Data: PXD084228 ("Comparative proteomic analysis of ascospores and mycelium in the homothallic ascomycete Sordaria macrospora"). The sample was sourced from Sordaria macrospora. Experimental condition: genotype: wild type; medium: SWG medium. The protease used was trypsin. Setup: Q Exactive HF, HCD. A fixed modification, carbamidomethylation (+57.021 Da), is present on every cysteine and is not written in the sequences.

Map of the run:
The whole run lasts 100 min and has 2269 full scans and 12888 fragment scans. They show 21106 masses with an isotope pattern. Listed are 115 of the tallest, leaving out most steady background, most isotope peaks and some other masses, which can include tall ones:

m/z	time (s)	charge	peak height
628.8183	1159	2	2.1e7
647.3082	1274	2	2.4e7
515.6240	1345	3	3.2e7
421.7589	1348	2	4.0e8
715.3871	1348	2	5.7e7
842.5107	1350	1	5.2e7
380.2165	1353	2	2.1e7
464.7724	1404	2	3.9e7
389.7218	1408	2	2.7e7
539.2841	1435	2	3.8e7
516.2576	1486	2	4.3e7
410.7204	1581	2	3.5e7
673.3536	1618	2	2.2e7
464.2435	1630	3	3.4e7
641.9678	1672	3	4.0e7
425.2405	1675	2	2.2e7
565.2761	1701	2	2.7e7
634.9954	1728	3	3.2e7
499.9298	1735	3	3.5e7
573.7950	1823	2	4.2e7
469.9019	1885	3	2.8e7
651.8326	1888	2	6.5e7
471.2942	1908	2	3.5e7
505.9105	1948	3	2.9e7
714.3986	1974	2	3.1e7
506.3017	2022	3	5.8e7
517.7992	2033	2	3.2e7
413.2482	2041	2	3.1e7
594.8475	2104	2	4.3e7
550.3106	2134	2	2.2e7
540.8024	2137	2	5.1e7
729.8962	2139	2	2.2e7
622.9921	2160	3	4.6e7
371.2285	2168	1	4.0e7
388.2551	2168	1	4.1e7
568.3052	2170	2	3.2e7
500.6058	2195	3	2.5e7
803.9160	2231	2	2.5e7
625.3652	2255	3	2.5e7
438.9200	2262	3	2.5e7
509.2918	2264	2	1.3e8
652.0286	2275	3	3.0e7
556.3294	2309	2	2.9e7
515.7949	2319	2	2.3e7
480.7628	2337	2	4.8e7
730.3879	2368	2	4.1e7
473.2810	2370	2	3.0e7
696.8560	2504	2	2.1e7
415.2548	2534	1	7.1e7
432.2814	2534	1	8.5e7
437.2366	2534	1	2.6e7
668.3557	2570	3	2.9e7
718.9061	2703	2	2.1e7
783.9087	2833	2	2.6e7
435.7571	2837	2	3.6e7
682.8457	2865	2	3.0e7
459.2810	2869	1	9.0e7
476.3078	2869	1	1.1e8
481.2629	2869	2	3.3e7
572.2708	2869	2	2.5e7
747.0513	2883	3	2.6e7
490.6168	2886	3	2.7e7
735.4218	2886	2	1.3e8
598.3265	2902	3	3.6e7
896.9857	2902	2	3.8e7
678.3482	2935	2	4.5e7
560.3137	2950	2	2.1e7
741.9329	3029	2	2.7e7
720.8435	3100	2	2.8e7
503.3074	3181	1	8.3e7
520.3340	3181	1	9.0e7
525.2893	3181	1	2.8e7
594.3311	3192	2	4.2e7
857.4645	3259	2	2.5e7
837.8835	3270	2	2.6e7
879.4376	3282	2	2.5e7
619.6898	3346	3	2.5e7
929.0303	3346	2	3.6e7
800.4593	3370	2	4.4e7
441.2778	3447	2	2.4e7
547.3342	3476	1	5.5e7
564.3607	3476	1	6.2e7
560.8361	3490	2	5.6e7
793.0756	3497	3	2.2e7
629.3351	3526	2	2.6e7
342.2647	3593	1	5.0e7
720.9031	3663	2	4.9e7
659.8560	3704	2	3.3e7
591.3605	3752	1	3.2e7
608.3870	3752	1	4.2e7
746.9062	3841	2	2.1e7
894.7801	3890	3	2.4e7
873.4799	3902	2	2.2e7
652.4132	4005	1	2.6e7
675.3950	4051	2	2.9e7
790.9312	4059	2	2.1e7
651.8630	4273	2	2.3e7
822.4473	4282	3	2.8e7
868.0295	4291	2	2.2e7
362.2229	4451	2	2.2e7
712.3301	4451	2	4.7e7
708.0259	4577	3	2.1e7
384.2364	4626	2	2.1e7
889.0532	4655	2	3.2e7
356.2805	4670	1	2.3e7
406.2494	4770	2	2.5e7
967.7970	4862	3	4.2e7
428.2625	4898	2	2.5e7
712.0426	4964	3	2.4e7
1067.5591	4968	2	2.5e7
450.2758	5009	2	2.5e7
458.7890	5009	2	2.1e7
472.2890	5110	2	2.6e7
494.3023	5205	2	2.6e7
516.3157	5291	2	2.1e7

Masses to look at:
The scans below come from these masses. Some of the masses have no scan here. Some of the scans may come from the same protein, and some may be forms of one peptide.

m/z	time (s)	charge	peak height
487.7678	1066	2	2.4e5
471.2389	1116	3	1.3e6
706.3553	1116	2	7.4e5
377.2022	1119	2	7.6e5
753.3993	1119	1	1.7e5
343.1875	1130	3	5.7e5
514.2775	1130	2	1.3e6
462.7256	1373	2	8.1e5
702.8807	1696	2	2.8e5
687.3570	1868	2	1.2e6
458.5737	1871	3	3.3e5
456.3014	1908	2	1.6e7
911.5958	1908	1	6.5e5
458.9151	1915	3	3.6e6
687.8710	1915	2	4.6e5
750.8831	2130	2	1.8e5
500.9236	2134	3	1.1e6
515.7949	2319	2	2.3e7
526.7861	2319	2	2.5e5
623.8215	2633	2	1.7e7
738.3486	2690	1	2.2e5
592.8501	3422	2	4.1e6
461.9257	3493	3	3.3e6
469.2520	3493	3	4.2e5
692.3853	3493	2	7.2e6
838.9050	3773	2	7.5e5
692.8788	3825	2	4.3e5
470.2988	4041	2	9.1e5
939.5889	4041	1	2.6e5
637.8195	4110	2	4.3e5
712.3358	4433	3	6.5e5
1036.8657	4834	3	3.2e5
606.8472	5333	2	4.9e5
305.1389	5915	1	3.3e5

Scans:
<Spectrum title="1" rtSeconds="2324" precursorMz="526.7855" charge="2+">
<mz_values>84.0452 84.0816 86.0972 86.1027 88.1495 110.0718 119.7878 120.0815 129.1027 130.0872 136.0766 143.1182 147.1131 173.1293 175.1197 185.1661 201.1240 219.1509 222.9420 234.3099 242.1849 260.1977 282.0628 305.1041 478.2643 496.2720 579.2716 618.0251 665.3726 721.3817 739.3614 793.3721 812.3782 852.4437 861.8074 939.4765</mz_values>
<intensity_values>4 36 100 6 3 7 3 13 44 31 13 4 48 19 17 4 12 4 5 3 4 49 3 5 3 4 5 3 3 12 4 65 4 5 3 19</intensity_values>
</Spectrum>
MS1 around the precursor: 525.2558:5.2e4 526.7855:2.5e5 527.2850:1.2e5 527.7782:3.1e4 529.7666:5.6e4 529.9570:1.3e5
Peak annotations:
y1 +K: 147.11
y2 +L: 260.20
y4 +VD[Cation:Na]: 496.27
y6 +QD: 739.36
y7 +I: 852.44
y8 +S: 939.48
b2 +LS: 201.12
b7: 793.37
y1-H2O: 129.10
y1-NH3: 130.09
y2-H2O: 242.18
y4-H2O: 478.26
a2: 173.13
imm Q-NH3: 84.05
imm K-NH3: 84.08
imm L/I: 86.10
Best match: LSIQDVDLK with a sodium ion in place of a proton (+21.982 Da); the site is not settled
Estimated confidence: fairly high
Protein: Phosphoglycerate kinase (SMACR_03048, A0A8S8ZW14)

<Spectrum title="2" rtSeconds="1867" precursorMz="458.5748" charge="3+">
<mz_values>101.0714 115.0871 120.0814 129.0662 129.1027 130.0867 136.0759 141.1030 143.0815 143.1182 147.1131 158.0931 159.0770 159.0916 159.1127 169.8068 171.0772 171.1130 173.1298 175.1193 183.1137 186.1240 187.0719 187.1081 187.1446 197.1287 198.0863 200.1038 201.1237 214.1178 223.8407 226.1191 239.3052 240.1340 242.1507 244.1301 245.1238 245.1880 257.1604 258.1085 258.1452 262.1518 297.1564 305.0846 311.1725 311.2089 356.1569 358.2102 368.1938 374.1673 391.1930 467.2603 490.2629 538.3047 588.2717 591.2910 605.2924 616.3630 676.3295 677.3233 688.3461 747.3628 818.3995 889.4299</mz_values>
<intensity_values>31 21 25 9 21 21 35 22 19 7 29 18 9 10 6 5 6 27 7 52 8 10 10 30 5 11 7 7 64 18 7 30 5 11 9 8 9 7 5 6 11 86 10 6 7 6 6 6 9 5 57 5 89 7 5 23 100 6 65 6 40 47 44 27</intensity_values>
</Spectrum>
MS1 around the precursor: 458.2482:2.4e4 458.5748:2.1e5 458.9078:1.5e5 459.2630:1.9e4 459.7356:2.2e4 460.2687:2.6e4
Peak annotations:
y1 +R: 175.12
y2 +S: 262.15
y3 +E: 391.19
y4 +V: 490.26
y5 +D: 605.29
y6 +A: 676.33
y7 +A: 747.36
y8 +A: 818.40
y9 +A: 889.43
b2 +GA: 129.07
b3 +L: 242.15
y1-NH3: 158.09
y2-NH3: 245.12
y3-NH3: 374.17
y5-NH3: 588.27
b5-H2O: 368.19
b6-H2O: 467.26
b7-H2O: 538.30
a2: 101.07
int. AA-CO: 115.09
int. AA: 143.08
int. LG-CO: 143.12
int. AD-CO: 159.08
int. SV-CO: 159.11
int. LG: 171.11
int. AD: 187.07
int. SV: 187.11
int. AAA: 214.12
int. GSV-H2O: 226.12
int. LGS-H2O: 240.13
int. GSV: 244.13
int. AAD: 258.11
int. LGS: 258.15
Best match: GALGSVAAAADVESR
Estimated confidence: high
Protein: Eukaryotic translation initiation factor 3 subunit F (SMACR_02708, A0A8S9A052)

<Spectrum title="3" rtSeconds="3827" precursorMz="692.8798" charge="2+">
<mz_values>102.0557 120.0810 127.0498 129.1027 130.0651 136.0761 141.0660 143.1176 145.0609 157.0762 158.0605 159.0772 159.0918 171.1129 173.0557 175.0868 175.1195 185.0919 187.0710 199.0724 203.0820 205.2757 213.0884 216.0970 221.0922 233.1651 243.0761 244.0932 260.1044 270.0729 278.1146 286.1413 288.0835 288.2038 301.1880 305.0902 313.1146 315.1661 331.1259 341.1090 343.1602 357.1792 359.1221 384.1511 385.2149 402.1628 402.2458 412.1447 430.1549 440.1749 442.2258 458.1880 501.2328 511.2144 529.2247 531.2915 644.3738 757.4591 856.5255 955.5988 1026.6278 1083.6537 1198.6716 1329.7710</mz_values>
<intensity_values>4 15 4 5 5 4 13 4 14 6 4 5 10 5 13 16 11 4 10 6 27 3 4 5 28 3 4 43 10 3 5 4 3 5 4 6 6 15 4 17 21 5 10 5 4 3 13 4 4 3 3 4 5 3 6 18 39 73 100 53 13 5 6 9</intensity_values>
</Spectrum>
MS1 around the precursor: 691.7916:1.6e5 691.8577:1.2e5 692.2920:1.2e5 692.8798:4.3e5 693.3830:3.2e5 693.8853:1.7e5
Peak annotations:
y1 +R: 175.12
y2 +L: 288.20
y3 +N: 402.25
y4 +E: 531.29
y5 +L: 644.37
y6 +L: 757.46
y7 +V: 856.53
y8 +V: 955.60
y9 +A: 1026.63
y10 +G: 1083.65
y11 +N[Deamidated]: 1198.67
b2 +AD: 187.07
b4 +N[Deamidated]G: 359.12
b5 +A: 430.15
b6 +V: 529.22
y3-NH3: 385.21
b4-H2O: 341.11
b5-H2O: 412.14
b6-H2O: 511.21
a2: 159.08
a4: 331.13
a5: 402.16
a6: 501.23
int. AV-CO: 143.12
int. N[Deamidated]G-CO: 145.06
int. AV: 171.11
int. N[Deamidated]G: 173.06
int. EN-CO: 216.10
int. EN: 244.09
int. DN[Deamidated]G: 288.08
int. N[Deamidated]GAV: 343.16
int. LEN: 357.18
imm E: 102.06
Best match: ADN[Deamidated]GAVVLLENLR
Estimated confidence: high
Protein: Phosphoglycerate kinase (SMACR_03048, A0A8S8ZW14)

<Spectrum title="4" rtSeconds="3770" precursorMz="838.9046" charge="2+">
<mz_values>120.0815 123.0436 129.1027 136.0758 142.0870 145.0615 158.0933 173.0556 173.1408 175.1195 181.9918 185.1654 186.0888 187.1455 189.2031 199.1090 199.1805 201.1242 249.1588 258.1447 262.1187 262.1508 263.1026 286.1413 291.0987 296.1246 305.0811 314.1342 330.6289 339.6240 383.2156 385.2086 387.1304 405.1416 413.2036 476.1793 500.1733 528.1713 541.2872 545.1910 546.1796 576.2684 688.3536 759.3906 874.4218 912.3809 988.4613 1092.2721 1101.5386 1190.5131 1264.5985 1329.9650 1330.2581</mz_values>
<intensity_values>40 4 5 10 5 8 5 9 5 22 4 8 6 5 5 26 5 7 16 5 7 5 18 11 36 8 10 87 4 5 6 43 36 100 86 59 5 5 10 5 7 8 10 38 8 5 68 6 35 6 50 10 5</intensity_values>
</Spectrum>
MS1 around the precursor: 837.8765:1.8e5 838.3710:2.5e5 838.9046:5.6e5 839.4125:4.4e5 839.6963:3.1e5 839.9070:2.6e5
Peak annotations:
y1 +R: 175.12
y3 +AH: 383.22
y5 +GT: 541.29
y6 +F: 688.35
y7 +A: 759.39
y8 +D: 874.42
y9 +N: 988.46
y10 +I: 1101.54
y11 +Y: 1264.60
b1 +[Formyl]-L: 142.09
b2 +G: 199.11
b3 +D: 314.13
b4 +V: 413.20
b5 +Y: 576.27
y1-NH3: 158.09
b3-H2O: 296.12
a3: 286.14
a4: 385.21
int. GD-CO: 145.06
int. GD: 173.06
imm F: 120.08
imm Y: 136.08
Best match: [Formyl]-LGDVYINDAFGTAHR
Estimated confidence: fairly high
Protein: Phosphoglycerate kinase (SMACR_03048, A0A8S8ZW14)

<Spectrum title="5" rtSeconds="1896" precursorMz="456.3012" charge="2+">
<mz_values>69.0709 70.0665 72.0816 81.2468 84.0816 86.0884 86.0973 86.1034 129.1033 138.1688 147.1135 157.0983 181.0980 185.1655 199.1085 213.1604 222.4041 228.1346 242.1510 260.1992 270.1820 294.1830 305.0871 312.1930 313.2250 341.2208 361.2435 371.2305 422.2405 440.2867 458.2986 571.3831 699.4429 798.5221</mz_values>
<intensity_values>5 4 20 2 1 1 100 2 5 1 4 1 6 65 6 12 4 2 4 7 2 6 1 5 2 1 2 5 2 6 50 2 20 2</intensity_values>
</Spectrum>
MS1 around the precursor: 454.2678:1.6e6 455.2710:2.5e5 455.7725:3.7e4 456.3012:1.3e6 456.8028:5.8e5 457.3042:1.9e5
Peak annotations:
y1 +K: 147.11
y2 +I: 260.20
y3 +T: 361.24
y4 +P: 458.30
y5 +I: 571.38
y7 +GA: 699.44
b2 +IV: 213.16
b3 +G: 270.18
b4 +A: 341.22
y1-H2O: 129.10
y4-H2O: 440.29
a2: 185.17
a4: 313.23
int. VG: 157.10
int. PT-H2O: 181.10
int. PT: 199.11
int. VGA: 228.13
int. GAI: 242.15
int. IPT-H2O: 294.18
int. IPT: 312.19
imm P: 70.07
imm V: 72.08
imm K-NH3: 84.08
imm L/I: 86.10
Best match: IVGAIPTIK
Estimated confidence: high
Protein: Phosphoglycerate kinase (SMACR_03048, A0A8S8ZW14)

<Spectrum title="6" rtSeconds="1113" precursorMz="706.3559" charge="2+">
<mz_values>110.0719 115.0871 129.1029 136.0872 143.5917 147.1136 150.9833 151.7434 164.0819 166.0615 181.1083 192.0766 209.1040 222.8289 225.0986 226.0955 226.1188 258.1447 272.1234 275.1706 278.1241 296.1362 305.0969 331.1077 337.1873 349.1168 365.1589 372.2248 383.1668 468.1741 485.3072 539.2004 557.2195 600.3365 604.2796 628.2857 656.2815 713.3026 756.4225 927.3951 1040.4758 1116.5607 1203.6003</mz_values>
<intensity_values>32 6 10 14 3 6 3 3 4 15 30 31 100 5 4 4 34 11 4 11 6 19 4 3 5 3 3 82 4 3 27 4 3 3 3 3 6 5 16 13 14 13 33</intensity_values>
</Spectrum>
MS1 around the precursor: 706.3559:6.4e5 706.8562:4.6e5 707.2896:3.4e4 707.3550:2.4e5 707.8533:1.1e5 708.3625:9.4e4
Peak annotations: no ion series assigned
Best match: no peptide assigned

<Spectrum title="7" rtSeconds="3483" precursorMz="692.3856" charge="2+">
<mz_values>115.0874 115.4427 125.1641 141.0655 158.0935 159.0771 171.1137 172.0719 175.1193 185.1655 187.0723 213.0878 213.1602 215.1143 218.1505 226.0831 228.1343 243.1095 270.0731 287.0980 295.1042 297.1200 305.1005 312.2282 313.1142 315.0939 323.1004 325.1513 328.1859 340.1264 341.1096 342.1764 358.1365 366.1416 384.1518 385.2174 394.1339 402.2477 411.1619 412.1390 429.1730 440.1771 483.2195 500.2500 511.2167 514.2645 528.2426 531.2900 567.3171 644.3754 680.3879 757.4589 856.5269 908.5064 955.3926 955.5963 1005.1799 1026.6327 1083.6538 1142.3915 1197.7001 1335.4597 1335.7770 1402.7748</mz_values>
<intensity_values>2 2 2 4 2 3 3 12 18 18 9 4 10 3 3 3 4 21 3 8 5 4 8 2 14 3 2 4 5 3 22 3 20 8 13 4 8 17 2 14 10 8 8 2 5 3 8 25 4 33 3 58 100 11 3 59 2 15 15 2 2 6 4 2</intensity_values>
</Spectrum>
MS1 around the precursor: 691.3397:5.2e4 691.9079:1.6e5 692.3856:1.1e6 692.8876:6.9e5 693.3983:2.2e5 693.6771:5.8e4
Against scan 3, this peptide measures about 0.99 Da lighter. Shared peaks include scan 3's y3, y4, y5, y6, y7, y8, y9 and y10. Moved by the same mass: that scan's b4 to 358.14, b5 to 429.17, b6 to 528.24, y11 to 1197.70.
Peak annotations:
y1 +R: 175.12
y3 +NL: 402.25
y4 +E: 531.29
y5 +L: 644.38
y6 +L: 757.46
y7 +V: 856.53
y8 +V: 955.60
y9 +A: 1026.63
y10 +G: 1083.65
y11 +N: 1197.70
b2 +AD: 187.07
b4 +NG: 358.14
b5 +A: 429.17
b6 +V: 528.24
y1-NH3: 158.09
y3-NH3: 385.22
y4-NH3: 514.26
b4-H2O: 340.13
b4-NH3: 341.11
b5-H2O: 411.16
b6-NH3: 511.22
a2: 159.08
a6: 500.25
int. AV: 171.11
int. NG: 172.07
int. VL-CO: 185.17
int. VL: 213.16
int. NL: 228.13
int. NGA: 243.11
int. DNG: 287.10
int. VVL: 312.23
int. NGAV: 342.18
Best match: ADNGAVVLLENLR
Estimated confidence: high
Protein: Phosphoglycerate kinase (SMACR_03048, A0A8S8ZW14)

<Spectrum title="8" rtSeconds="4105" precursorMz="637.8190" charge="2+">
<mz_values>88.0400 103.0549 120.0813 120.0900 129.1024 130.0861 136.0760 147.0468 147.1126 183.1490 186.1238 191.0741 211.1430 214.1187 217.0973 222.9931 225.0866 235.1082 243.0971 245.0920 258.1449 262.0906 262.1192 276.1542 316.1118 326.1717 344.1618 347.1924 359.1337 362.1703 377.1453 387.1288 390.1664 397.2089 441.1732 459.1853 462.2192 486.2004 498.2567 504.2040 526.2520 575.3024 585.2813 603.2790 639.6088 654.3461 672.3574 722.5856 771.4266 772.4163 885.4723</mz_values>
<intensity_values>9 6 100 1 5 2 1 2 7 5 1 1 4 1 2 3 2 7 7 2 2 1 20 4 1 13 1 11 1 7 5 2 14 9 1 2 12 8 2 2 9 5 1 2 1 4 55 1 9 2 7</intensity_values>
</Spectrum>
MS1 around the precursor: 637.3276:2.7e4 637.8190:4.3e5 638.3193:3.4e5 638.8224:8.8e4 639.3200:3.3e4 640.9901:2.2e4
Peak annotations:
y1 +K: 147.11
y2 +E: 276.15
y3 +A: 347.19
y4 +D: 462.22
y5 +L: 575.30
y6 +P: 672.36
y7 +V: 771.43
y8 +N: 885.47
b2 +[Formyl]-VD: 243.10
b3 +F: 390.17
b4 +N: 504.20
b5 +V: 603.28
y1-H2O: 129.10
y1-NH3: 130.09
y2-H2O: 258.14
y6-H2O: 654.35
b2-H2O: 225.09
b4-H2O: 486.20
a3: 362.17
int. PL-CO: 183.15
int. NV-CO: 186.12
int. PL: 211.14
int. NV: 214.12
int. FN: 262.12
int. DAE: 316.11
int. PLD: 326.17
int. DFN: 377.15
int. PLDA: 397.21
int. PLDAE: 526.25
imm D: 88.04
imm F: 120.08
Best match: [Formyl]-VDFNVPLDAEK
Estimated confidence: fairly high
Protein: Phosphoglycerate kinase (SMACR_03048, A0A8S8ZW14)

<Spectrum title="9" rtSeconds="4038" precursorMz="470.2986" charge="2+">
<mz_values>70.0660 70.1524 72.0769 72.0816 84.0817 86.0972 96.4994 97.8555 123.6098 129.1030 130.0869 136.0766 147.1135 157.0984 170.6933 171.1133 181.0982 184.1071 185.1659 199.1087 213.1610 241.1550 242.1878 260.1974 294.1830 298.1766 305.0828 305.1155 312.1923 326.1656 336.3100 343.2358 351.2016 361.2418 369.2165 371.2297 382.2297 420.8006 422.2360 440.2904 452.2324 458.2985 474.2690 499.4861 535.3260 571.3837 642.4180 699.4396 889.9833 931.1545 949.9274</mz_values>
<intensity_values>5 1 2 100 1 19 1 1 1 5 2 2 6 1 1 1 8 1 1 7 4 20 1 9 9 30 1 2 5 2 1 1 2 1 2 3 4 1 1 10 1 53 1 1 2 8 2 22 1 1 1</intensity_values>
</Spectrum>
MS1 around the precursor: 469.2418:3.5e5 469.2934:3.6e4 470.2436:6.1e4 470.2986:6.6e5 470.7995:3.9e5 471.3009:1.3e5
Against scan 5, the neutral mass is about 27.99 Da heavier. Recurring here: scan 5's y1, y2, y3, y4, y5 and y7. Moved by the same mass: scan 5's b2 to 241.16, b3 to 298.18, b4 to 369.22.
Peak annotations:
y1 +K: 147.11
y2 +I: 260.20
y3 +T: 361.24
y4 +P: 458.30
y5 +I: 571.38
y6 +A: 642.42
y7 +G: 699.44
b2 +[Formyl]-IV: 241.16
b3 +G: 298.18
b4 +A: 369.22
y1-H2O: 129.10
y1-NH3: 130.09
y2-H2O: 242.19
y3-H2O: 343.24
y4-H2O: 440.29
b4-H2O: 351.20
a2: 213.16
int. VG: 157.10
int. PT-CO: 171.11
int. PT-H2O: 181.10
int. PT: 199.11
int. IPT-H2O: 294.18
int. IPT: 312.19
imm P: 70.07
imm V: 72.08
imm K-NH3: 84.08
imm L/I: 86.10
Best match: [Formyl]-IVGAIPTIK
Estimated confidence: fairly high
Protein: Phosphoglycerate kinase (SMACR_03048, A0A8S8ZW14)

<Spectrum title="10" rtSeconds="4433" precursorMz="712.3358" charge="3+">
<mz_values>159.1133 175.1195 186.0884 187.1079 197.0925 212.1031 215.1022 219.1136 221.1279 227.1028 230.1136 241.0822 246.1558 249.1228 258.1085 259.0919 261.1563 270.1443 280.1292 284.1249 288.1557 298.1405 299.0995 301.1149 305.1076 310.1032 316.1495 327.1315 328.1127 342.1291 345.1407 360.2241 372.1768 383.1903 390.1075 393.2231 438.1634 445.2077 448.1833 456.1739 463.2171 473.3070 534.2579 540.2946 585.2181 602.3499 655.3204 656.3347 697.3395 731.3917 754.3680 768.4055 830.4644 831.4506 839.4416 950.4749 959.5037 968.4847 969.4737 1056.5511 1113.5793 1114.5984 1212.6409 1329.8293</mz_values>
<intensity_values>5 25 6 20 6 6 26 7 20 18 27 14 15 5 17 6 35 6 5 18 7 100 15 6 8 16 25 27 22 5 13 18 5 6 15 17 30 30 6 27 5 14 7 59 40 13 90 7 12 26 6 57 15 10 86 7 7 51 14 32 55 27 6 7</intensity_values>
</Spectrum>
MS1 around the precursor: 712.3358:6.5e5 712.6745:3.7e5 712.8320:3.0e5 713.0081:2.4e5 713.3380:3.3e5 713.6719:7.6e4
Peak annotations:
y2 +NK: 261.16
y3 +V: 360.22
y4 +I: 473.31
y5 +E: 602.35
y6 +E: 731.39
y7 +V: 830.46
y8 +E: 959.50
y9 +P: 1056.55
y10 +G: 1113.58
y11 +V: 1212.64
b2 +[Formyl]-SV: 215.10
b3 +T: 316.15
b4 +F: 463.22
b5 +A: 534.26
b2-H2O: 197.09
b3-H2O: 298.14
b4-H2O: 445.21
a2: 187.11
a3: 288.16
int. GPE: 284.12
int. AND: 301.11
int. EEI: 372.18
int. VGPE: 383.19
int. NDC: 390.11
int. FAND: 448.18
int. PEVEEI: 697.34
Best match: [Formyl]-SVTFANDCVGPEVEEIVNK
Estimated confidence: fairly high
Protein: Phosphoglycerate kinase (SMACR_03048, A0A8S8ZW14)

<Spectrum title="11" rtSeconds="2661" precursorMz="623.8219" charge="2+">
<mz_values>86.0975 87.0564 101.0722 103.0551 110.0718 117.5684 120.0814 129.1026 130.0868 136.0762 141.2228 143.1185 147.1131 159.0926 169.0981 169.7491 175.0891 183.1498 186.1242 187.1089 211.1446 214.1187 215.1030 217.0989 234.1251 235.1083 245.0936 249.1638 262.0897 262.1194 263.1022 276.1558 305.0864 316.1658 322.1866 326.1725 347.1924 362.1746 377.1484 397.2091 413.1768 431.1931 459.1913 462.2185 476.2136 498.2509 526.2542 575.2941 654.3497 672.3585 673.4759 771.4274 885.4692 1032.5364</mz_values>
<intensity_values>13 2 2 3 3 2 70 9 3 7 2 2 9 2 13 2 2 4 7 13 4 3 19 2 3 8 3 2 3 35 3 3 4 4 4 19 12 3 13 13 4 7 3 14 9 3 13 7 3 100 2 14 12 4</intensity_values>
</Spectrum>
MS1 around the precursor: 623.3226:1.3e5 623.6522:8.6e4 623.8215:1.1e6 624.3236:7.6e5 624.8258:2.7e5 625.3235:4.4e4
Against scan 8, the neutral mass is about 27.99 Da lighter. Shared peaks include that scan's y1, y2, y3, y4, y6, y7 and y8. Shifted by that mass: scan 8's b2 to 215.10, b3 to 362.17, b4 to 476.21.
Peak annotations:
y1 +K: 147.11
y2 +E: 276.16
y3 +A: 347.19
y4 +D: 462.22
y6 +PL: 672.36
y7 +V: 771.43
y8 +N: 885.47
y9 +F: 1032.54
b2 +VD: 215.10
b3 +F: 362.17
b4 +N: 476.21
y1-H2O: 129.10
y1-NH3: 130.09
y6-H2O: 654.35
b4-NH3: 459.19
a2: 187.11
int. PL-CO: 183.15
int. NV-CO: 186.12
int. PL: 211.14
int. NV: 214.12
int. FN-CO: 234.13
int. DF-CO: 235.11
int. FN: 262.12
int. DF: 263.10
int. PLD: 326.17
int. DFN: 377.15
int. PLDA: 397.21
int. PLDAE: 526.25
imm L/I: 86.10
imm N: 87.06
imm F: 120.08
Best match: VDFNVPLDAEK
Estimated confidence: high
Protein: Phosphoglycerate kinase (SMACR_03048, A0A8S8ZW14)

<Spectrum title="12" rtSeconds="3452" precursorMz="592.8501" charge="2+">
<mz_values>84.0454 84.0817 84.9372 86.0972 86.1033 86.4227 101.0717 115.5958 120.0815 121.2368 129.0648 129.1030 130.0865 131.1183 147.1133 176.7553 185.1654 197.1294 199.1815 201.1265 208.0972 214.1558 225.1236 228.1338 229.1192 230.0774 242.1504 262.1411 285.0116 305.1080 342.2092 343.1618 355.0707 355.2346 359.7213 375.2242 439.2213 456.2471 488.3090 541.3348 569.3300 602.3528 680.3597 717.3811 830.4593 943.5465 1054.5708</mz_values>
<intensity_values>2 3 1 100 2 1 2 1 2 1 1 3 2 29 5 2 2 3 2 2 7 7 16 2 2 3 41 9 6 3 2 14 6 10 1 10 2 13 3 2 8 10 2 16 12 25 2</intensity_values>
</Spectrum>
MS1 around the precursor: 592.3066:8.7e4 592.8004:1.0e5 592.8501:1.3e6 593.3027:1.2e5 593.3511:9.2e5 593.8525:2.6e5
Peak annotations:
y1 +K: 147.11
y2 +D: 262.14
y3 +L: 375.22
y4 +L: 488.31
y5 +N: 602.35
y6 +D: 717.38
y7 +I: 830.46
y8 +L: 943.55
b2 +IQ: 242.15
b3 +L: 355.23
y1-H2O: 129.10
y1-NH3: 130.09
y9-NH3: 1054.57
b2-NH3: 225.12
b6-NH3: 680.36
a2: 214.16
int. NL: 228.13
int. ID: 229.12
int. DN: 230.08
int. IDN: 343.16
int. LIDN: 456.25
imm Q-NH3: 84.05
imm K-NH3: 84.08
imm L/I: 86.10
imm Q: 101.07
Best match: IQLIDNLLDK
Estimated confidence: high
Protein: Phosphoglycerate kinase (SMACR_03048, A0A8S8ZW14)

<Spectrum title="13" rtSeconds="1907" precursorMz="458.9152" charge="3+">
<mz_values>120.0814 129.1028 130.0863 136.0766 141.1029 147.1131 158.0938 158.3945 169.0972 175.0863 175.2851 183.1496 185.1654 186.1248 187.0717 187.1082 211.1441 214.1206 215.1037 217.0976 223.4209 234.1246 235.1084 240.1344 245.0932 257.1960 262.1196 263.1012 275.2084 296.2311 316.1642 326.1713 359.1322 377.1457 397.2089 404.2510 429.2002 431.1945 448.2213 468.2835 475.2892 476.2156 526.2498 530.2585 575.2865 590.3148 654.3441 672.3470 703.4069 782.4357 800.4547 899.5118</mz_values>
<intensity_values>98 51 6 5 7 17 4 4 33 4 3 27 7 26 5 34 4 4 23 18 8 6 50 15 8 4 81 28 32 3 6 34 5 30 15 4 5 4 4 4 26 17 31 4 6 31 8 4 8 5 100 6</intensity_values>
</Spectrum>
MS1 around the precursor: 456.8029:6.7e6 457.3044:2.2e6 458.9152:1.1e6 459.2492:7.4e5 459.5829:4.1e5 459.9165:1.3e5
Relative to scan 11, the neutral mass is about 128.09 Da heavier. Recurring here: scan 11's b2, b4 and y1. Moved by the same mass: that scan's y2 to 404.25 (y3 here), y3 to 475.29 (y4 here), y4 to 590.31 (y5 here), y6 to 800.45 (y7 here).
Peak annotations:
y1 +K: 147.11
y2 +K: 275.21
y3 +E: 404.25
y4 +A: 475.29
y5 +D: 590.31
y6 +L: 703.41
y7 +P: 800.45
b2 +VD: 215.10
b4 +FN: 476.22
b5 +V: 575.29
y1-H2O: 129.10
y1-NH3: 130.09
y2-H2O: 257.20
y7-H2O: 782.44
a2: 187.11
a4: 448.22
int. PL-CO: 183.15
int. NV-CO: 186.12
int. DA: 187.07
int. PL: 211.14
int. NV: 214.12
int. FN-CO: 234.12
int. DF-CO: 235.11
int. FN: 262.12
int. DF: 263.10
int. PLD: 326.17
int. DFN: 377.15
int. PLDA: 397.21
int. LDAE: 429.20
int. PLDAE: 526.25
int. PLDAEK: 654.34
imm F: 120.08
Best match: VDFNVPLDAEKK
Estimated confidence: high
Protein: Phosphoglycerate kinase (SMACR_03048, A0A8S8ZW14)

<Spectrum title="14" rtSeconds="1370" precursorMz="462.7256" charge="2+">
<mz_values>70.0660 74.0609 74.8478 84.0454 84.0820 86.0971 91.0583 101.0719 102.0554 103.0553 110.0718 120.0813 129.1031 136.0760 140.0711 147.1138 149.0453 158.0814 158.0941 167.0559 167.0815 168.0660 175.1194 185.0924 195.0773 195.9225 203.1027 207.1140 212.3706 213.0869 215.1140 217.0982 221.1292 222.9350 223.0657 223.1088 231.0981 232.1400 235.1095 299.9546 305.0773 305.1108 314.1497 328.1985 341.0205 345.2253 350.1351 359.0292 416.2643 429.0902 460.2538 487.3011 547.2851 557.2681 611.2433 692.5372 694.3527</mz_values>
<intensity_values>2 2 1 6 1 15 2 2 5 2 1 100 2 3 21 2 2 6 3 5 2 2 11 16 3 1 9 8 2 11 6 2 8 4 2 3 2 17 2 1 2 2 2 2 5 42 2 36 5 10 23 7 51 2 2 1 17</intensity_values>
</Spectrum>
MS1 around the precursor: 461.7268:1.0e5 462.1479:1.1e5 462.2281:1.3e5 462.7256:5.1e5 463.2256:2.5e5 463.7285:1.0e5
Peak annotations:
y1 +R: 175.12
y2 +G: 232.14
y3 +L: 345.23
y4 +D: 460.25
y5 +S: 547.29
y6 +F: 694.35
b2 +ET: 231.10
y1-NH3: 158.09
y2-NH3: 215.11
y3-NH3: 328.20
b2-H2O: 213.09
a1: 102.06
a2: 203.10
int. FS-CO: 207.11
int. FS-H2O: 217.10
int. FS: 235.11
int. FSD: 350.14
imm T: 74.06
imm E-H2O: 84.05
imm L/I: 86.10
imm F: 120.08
Best match: ETFSDLGR
Estimated confidence: high
Protein: BAR domain-containing protein (SMACR_12585, A0A8S9A0N5)

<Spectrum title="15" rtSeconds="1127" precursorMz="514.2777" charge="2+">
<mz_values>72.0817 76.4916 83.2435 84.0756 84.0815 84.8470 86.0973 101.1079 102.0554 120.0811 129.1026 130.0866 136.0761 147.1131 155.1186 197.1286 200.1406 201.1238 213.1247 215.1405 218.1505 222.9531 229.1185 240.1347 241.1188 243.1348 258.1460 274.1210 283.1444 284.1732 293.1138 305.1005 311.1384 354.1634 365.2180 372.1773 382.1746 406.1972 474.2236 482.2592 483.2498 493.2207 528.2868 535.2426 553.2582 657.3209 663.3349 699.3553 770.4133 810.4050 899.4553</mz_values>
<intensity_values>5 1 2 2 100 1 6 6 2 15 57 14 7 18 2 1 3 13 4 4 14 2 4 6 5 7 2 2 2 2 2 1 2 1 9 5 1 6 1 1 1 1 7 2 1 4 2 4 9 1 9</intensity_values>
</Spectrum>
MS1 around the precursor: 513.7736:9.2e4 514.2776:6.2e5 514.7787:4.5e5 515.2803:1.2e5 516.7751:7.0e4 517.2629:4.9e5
Peak annotations:
y1 +K: 147.11
y2 +A: 218.15
y3 +F: 365.22
y4 +Y: 528.29
y5 +E: 657.32
y6 +L: 770.41
y7 +E: 899.46
b2 +KE: 258.15
b5 +LEY: 663.33
b6 +F: 810.41
y1-H2O: 129.10
y1-NH3: 130.09
y2-H2O: 200.14
y2-NH3: 201.12
b2-H2O: 240.13
b2-NH3: 241.12
b4-H2O: 482.26
b4-NH3: 483.25
a1: 101.11
int. ELE: 372.18
int. YFA: 382.17
int. LEY: 406.20
int. ELEY: 535.24
imm K-NH3: 84.08
imm L/I: 86.10
imm E: 102.06
imm F: 120.08
imm Y: 136.08
Best match: KELEYFAK
Estimated confidence: high
Protein: Phosphoglycerate kinase (SMACR_03048, A0A8S8ZW14)

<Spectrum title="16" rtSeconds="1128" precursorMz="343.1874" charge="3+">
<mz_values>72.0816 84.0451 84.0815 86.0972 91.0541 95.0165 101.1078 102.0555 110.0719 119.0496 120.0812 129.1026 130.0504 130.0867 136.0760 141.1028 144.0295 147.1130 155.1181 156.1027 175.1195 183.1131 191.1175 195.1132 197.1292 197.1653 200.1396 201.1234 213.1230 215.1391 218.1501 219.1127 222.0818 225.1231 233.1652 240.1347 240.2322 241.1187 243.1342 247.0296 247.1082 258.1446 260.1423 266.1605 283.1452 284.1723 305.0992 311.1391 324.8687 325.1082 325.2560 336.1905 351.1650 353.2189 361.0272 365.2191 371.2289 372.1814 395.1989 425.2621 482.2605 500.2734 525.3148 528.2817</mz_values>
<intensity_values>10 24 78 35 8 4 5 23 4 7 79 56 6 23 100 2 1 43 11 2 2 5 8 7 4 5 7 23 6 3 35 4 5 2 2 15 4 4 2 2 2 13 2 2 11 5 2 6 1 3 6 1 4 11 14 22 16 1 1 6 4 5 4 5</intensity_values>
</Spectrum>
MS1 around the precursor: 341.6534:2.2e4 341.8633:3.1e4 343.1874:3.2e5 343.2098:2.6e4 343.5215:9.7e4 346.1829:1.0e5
Same neutral mass as scan 15, in a different charge state and at about the same time. The peaks in common include that scan's b2, y1, y2, y3 and y4.
Peak annotations:
y1 +K: 147.11
y2 +A: 218.15
y3 +F: 365.22
y3^2: 183.11
y4 +Y: 528.28
b2 +KE: 258.14
b3 +L: 371.23
b4 +E: 500.27
y1-H2O: 129.10
y1-NH3: 130.09
y2-H2O: 200.14
y2-NH3: 201.12
b2-H2O: 240.13
b2-NH3: 241.12
b3-H2O: 353.22
b4-H2O: 482.26
a1: 101.11
int. FA-CO: 191.12
int. EL-CO: 215.14
int. FA: 219.11
int. EL-H2O: 225.12
int. EL: 243.13
int. YF-CO: 283.15
int. YF: 311.14
imm E-H2O: 84.05
imm K-NH3: 84.08
imm L/I: 86.10
imm E: 102.06
imm F: 120.08
imm Y: 136.08
Best match: KELEYFAK
Estimated confidence: high
Protein: Phosphoglycerate kinase (SMACR_03048, A0A8S8ZW14)

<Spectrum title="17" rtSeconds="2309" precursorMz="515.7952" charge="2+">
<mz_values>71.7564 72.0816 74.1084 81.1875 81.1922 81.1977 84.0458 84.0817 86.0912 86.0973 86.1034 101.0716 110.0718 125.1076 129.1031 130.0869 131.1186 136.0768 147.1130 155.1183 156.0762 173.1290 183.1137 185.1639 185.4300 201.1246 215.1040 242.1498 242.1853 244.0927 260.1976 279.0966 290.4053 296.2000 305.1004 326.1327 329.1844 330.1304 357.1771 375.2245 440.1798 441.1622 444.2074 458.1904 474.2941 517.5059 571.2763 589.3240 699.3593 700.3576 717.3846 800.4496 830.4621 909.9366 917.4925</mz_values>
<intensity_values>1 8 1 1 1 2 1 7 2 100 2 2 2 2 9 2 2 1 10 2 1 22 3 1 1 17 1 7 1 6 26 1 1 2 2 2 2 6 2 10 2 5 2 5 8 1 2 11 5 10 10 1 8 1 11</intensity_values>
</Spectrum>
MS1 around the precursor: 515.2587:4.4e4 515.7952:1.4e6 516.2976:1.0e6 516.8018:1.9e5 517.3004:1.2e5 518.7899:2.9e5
Against scan 1, this peptide measures about 21.98 Da lighter. Recurring here: scan 1's b2, y1 and y2. Moved by the same mass: scan 1's y4 to 474.29, y6 to 717.38, y7 to 830.46, y8 to 917.49.
Peak annotations:
y1 +K: 147.11
y2 +L: 260.20
y3 +D: 375.22
y4 +V: 474.29
y5 +D: 589.32
y6 +Q: 717.38
y7 +I: 830.46
y8 +S: 917.49
b2 +LS: 201.12
y1-H2O: 129.10
y1-NH3: 130.09
y2-H2O: 242.19
y6-H2O: 699.36
y6-NH3: 700.36
b2-H2O: 183.11
b3-H2O: 296.20
a2: 173.13
int. DV: 215.10
int. IQ: 242.15
int. QD: 244.09
int. SIQ: 329.18
int. DVD: 330.13
int. IQD: 357.18
int. SIQD: 444.21
int. QDVD: 458.19
imm V: 72.08
imm Q-NH3: 84.05
imm K-NH3: 84.08
imm L/I: 86.10
imm Q: 101.07
Best match: LSIQDVDLK
Estimated confidence: high
Protein: Phosphoglycerate kinase (SMACR_03048, A0A8S8ZW14)

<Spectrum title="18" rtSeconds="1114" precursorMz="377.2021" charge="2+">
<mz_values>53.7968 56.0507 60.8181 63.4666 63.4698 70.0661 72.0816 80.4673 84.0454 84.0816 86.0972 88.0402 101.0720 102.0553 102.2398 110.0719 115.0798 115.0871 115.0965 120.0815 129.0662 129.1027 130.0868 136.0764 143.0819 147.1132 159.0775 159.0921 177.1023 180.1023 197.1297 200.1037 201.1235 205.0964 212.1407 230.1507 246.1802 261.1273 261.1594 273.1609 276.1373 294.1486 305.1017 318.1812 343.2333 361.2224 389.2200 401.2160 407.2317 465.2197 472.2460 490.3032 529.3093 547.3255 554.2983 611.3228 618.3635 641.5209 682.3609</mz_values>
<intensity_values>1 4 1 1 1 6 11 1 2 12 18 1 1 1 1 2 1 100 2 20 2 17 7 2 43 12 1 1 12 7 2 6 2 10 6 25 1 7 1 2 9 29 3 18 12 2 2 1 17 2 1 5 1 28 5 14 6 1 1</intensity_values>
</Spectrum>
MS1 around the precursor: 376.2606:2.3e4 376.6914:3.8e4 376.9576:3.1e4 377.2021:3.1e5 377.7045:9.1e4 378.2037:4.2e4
Peak annotations:
y1 +K: 147.11
y2 +M[Oxidation]: 294.15
y3 +L: 407.23
y4 +F: 554.30
y5 +G: 611.32
y6 +A: 682.36
b2 +AA: 143.08
b3 +G: 200.10
y1-H2O: 129.10
y1-NH3: 130.09
y2-CH4SO: 230.15
y2-H2O: 276.14
y3-CH4SO: 343.23
y3-H2O: 389.22
y4-CH4SO: 490.30
y5-CH4SO: 547.33
y6-CH4SO: 618.36
a2: 115.09
int. AG-CO: 101.07
int. AG: 129.07
int. GF-CO: 177.10
int. GF: 205.10
int. LM[Oxidation]: 261.13
int. FL: 261.16
int. GFL: 318.18
int. GFLM[Oxidation]: 465.22
imm K-NH3: 84.08
imm L/I: 86.10
imm F: 120.08
Best match: AAGFLM[Oxidation]K
Estimated confidence: high
Protein: Phosphoglycerate kinase (SMACR_03048, A0A8S8ZW14)

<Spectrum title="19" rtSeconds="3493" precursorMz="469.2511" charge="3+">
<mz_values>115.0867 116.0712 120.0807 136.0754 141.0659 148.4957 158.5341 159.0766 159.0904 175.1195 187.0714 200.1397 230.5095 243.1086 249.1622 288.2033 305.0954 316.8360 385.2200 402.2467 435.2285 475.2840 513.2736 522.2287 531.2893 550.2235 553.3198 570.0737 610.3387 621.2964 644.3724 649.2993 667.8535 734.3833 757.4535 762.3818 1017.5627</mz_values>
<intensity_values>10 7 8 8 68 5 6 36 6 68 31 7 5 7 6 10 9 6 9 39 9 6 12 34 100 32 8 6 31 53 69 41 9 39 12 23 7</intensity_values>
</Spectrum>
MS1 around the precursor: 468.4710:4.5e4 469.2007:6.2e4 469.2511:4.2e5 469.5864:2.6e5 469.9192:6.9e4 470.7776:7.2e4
Peak annotations: no ion series assigned
Best match: unassigned

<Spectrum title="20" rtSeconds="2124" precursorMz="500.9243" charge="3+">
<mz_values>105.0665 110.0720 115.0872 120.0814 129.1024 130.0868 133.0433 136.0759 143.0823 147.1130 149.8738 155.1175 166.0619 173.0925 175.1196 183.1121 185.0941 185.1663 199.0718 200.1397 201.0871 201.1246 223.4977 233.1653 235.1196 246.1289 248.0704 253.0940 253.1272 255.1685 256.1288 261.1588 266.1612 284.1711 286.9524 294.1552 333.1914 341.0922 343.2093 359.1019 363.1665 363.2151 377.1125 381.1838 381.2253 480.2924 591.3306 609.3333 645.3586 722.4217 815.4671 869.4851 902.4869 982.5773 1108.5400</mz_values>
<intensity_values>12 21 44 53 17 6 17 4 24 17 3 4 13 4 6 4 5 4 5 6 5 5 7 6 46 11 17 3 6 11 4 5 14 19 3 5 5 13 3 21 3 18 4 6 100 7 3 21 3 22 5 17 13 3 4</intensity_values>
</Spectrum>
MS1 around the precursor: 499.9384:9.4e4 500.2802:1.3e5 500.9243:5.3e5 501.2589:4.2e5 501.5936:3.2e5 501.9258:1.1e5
Peak annotations:
y1 +K: 147.11
y2 +H: 284.17
y3 +P: 381.23
y4 +V: 480.29
y5 +E: 609.33
y6 +I: 722.42
y7 +F: 869.49
y8 +L: 982.58
b2 +AA: 143.08
y1-H2O: 129.10
y1-NH3: 130.09
y2-H2O: 266.16
y3-H2O: 363.22
y5-H2O: 591.33
a2: 115.09
int. AE-CO: 173.09
int. AE: 201.09
int. LF-CO: 233.17
int. PH: 235.12
int. SC: 248.07
int. LF: 261.16
int. ESC-H2O: 359.10
int. ESC: 377.11
imm H: 110.07
imm F: 120.08
imm C(cam): 133.04
Best match: AAESCLFIEVPHK
Estimated confidence: high
Protein: Eukaryotic translation initiation factor 3 subunit F (SMACR_02708, A0A8S9A052)

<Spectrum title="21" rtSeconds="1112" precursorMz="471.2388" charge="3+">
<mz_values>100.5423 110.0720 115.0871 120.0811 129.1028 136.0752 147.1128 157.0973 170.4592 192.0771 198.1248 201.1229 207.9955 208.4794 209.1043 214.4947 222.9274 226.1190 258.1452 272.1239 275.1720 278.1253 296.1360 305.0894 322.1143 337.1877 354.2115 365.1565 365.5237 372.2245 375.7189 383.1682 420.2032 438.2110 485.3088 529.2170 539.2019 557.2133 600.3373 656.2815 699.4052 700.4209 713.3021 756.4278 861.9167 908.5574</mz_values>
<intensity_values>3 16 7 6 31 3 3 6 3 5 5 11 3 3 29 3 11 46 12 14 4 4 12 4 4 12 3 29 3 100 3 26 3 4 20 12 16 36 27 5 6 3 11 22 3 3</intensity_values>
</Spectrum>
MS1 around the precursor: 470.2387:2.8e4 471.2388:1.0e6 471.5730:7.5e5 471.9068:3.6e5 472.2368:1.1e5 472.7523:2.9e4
Peak annotations: no ion series assigned
Best match: unidentified

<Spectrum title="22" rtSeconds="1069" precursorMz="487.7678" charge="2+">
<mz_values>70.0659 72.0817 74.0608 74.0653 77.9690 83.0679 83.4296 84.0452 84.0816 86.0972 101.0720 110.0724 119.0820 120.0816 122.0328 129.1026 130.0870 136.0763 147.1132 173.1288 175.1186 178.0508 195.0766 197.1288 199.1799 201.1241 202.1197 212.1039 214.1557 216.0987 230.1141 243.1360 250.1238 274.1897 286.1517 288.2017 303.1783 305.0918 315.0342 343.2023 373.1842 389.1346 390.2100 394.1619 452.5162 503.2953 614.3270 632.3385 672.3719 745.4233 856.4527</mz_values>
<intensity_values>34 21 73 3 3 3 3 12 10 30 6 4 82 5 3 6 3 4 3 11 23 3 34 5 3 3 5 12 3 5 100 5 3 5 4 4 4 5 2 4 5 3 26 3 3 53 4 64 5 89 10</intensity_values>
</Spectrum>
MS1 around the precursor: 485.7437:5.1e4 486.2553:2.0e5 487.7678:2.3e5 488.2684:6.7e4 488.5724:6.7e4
Peak annotations:
y1 +R: 175.12
y2 +Q: 303.18
y3 +S: 390.21
y4 +L: 503.30
y5 +E: 632.34
y6 +I: 745.42
b2 +TQ: 230.11
b3 +I: 343.20
y2-NH3: 286.15
y3-NH3: 373.18
y5-H2O: 614.33
y7-NH3: 856.45
b2-H2O: 212.10
a1: 74.06
a2: 202.12
int. LS-CO: 173.13
int. LS: 201.12
int. SQ: 216.10
int. IE: 243.14
imm E-H2O: 84.05
imm L/I: 86.10
imm Q: 101.07
Best match: TQIELSQR
Estimated confidence: high
Protein: Eukaryotic translation initiation factor 3 subunit F (SMACR_02708, A0A8S9A052)

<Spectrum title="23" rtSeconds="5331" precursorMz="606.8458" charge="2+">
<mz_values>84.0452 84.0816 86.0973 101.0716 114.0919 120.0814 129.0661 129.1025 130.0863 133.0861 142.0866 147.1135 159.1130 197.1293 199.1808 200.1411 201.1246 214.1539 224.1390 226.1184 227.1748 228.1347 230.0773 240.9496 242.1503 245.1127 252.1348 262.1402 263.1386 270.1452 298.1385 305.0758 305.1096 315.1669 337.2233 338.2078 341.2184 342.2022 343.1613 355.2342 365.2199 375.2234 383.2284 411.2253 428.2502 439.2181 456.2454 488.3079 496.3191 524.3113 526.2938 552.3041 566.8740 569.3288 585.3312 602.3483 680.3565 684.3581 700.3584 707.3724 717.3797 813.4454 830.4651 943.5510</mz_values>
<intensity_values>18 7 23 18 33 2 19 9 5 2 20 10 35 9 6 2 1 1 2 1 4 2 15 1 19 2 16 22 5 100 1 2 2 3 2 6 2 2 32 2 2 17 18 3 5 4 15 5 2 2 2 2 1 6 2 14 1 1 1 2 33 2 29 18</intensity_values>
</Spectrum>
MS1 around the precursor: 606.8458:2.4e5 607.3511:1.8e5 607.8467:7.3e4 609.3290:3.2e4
Relative to scan 12, this peptide measures about 27.99 Da heavier. The peaks in common include that scan's y1, y2, y3, y4, y5, y6, y7 and y8. Moved by the same mass: that scan's b2 to 270.15, b3 to 383.23.
Peak annotations:
y1 +K: 147.11
y2 +D: 262.14
y3 +L: 375.22
y4 +L: 488.31
y5 +N: 602.35
y6 +D: 717.38
y7 +I: 830.47
y8 +L: 943.55
b1 +[Formyl]-I: 142.09
b2 +Q: 270.15
b3 +L: 383.23
b4 +I: 496.32
y1-H2O: 129.10
y1-NH3: 130.09
y2-NH3: 245.11
y5-NH3: 585.33
y6-NH3: 700.36
y7-NH3: 813.45
b2-H2O: 252.13
b3-H2O: 365.22
b6-H2O: 707.37
a1: 114.09
a2: 242.15
a3: 355.23
int. LI-CO: 199.18
int. NL-CO: 200.14
int. LI: 227.17
int. NL: 228.13
int. DN: 230.08
int. NLL: 341.22
int. LID: 342.20
int. IDN: 343.16
int. LIDN: 456.25
imm Q-NH3: 84.05
imm K-NH3: 84.08
imm L/I: 86.10
imm Q: 101.07
Best match: [Formyl]-IQLIDNLLDK
Estimated confidence: fairly high
Protein: Phosphoglycerate kinase (SMACR_03048, A0A8S8ZW14)

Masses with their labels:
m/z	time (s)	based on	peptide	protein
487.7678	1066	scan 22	TQIELSQR	Eukaryotic translation initiation factor 3 subunit F (A0A8S9A052)
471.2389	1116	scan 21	unknown	-
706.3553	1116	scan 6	unknown	-
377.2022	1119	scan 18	AAGFLM[Oxidation]K	Phosphoglycerate kinase (A0A8S8ZW14)
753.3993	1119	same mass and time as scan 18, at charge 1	AAGFLM[Oxidation]K	Phosphoglycerate kinase (A0A8S8ZW14)
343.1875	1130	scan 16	KELEYFAK	Phosphoglycerate kinase (A0A8S8ZW14)
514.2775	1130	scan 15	KELEYFAK	Phosphoglycerate kinase (A0A8S8ZW14)
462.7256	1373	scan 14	ETFSDLGR	BAR domain-containing protein (A0A8S9A0N5)
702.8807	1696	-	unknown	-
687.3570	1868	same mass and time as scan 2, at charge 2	GALGSVAAAADVESR	Eukaryotic translation initiation factor 3 subunit F (A0A8S9A052)
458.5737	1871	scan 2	GALGSVAAAADVESR	Eukaryotic translation initiation factor 3 subunit F (A0A8S9A052)
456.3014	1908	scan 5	IVGAIPTIK	Phosphoglycerate kinase (A0A8S8ZW14)
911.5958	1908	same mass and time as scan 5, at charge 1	IVGAIPTIK	Phosphoglycerate kinase (A0A8S8ZW14)
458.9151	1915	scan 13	VDFNVPLDAEKK	Phosphoglycerate kinase (A0A8S8ZW14)
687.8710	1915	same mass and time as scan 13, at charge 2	VDFNVPLDAEKK	Phosphoglycerate kinase (A0A8S8ZW14)
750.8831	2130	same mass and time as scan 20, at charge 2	AAESCLFIEVPHK	Eukaryotic translation initiation factor 3 subunit F (A0A8S9A052)
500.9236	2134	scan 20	AAESCLFIEVPHK	Eukaryotic translation initiation factor 3 subunit F (A0A8S9A052)
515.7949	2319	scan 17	LSIQDVDLK	Phosphoglycerate kinase (A0A8S8ZW14)
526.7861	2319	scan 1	LSIQDVDLK plus a sodium ion in place of a proton (+21.982 Da), site not determined	Phosphoglycerate kinase (A0A8S8ZW14)
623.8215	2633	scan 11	VDFNVPLDAEK	Phosphoglycerate kinase (A0A8S8ZW14)
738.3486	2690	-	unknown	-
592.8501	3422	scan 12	IQLIDNLLDK	Phosphoglycerate kinase (A0A8S8ZW14)
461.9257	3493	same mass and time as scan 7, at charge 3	ADNGAVVLLENLR	Phosphoglycerate kinase (A0A8S8ZW14)
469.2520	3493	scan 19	unknown	-
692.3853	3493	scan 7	ADNGAVVLLENLR	Phosphoglycerate kinase (A0A8S8ZW14)
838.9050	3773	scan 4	[Formyl]-LGDVYINDAFGTAHR	Phosphoglycerate kinase (A0A8S8ZW14)
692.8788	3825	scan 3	ADN[Deamidated]GAVVLLENLR	Phosphoglycerate kinase (A0A8S8ZW14)
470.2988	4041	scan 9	[Formyl]-IVGAIPTIK	Phosphoglycerate kinase (A0A8S8ZW14)
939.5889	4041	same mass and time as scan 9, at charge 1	[Formyl]-IVGAIPTIK	Phosphoglycerate kinase (A0A8S8ZW14)
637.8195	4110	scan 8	[Formyl]-VDFNVPLDAEK	Phosphoglycerate kinase (A0A8S8ZW14)
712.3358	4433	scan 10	[Formyl]-SVTFANDCVGPEVEEIVNK	Phosphoglycerate kinase (A0A8S8ZW14)
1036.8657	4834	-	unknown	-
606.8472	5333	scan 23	[Formyl]-IQLIDNLLDK	Phosphoglycerate kinase (A0A8S8ZW14)
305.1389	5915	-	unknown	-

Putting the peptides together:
- Scans 1, 3, 4, 5, 7, 8, 9, 10, 11, 12, 13, 15, 16, 17, 18 and 23: 10 peptides of Phosphoglycerate kinase (SMACR_03048, A0A8S8ZW14). These scans cover residues 7-15, 23-34, 41-49, 92-123, 157-171, 185-199 and 221-230 of its 418 residues.
- Scans 2, 20 and 22: 3 peptides of Eukaryotic translation initiation factor 3 subunit F (SMACR_02708, A0A8S9A052). These scans cover residues 176-188, 197-211 and 296-303 of its 370 residues.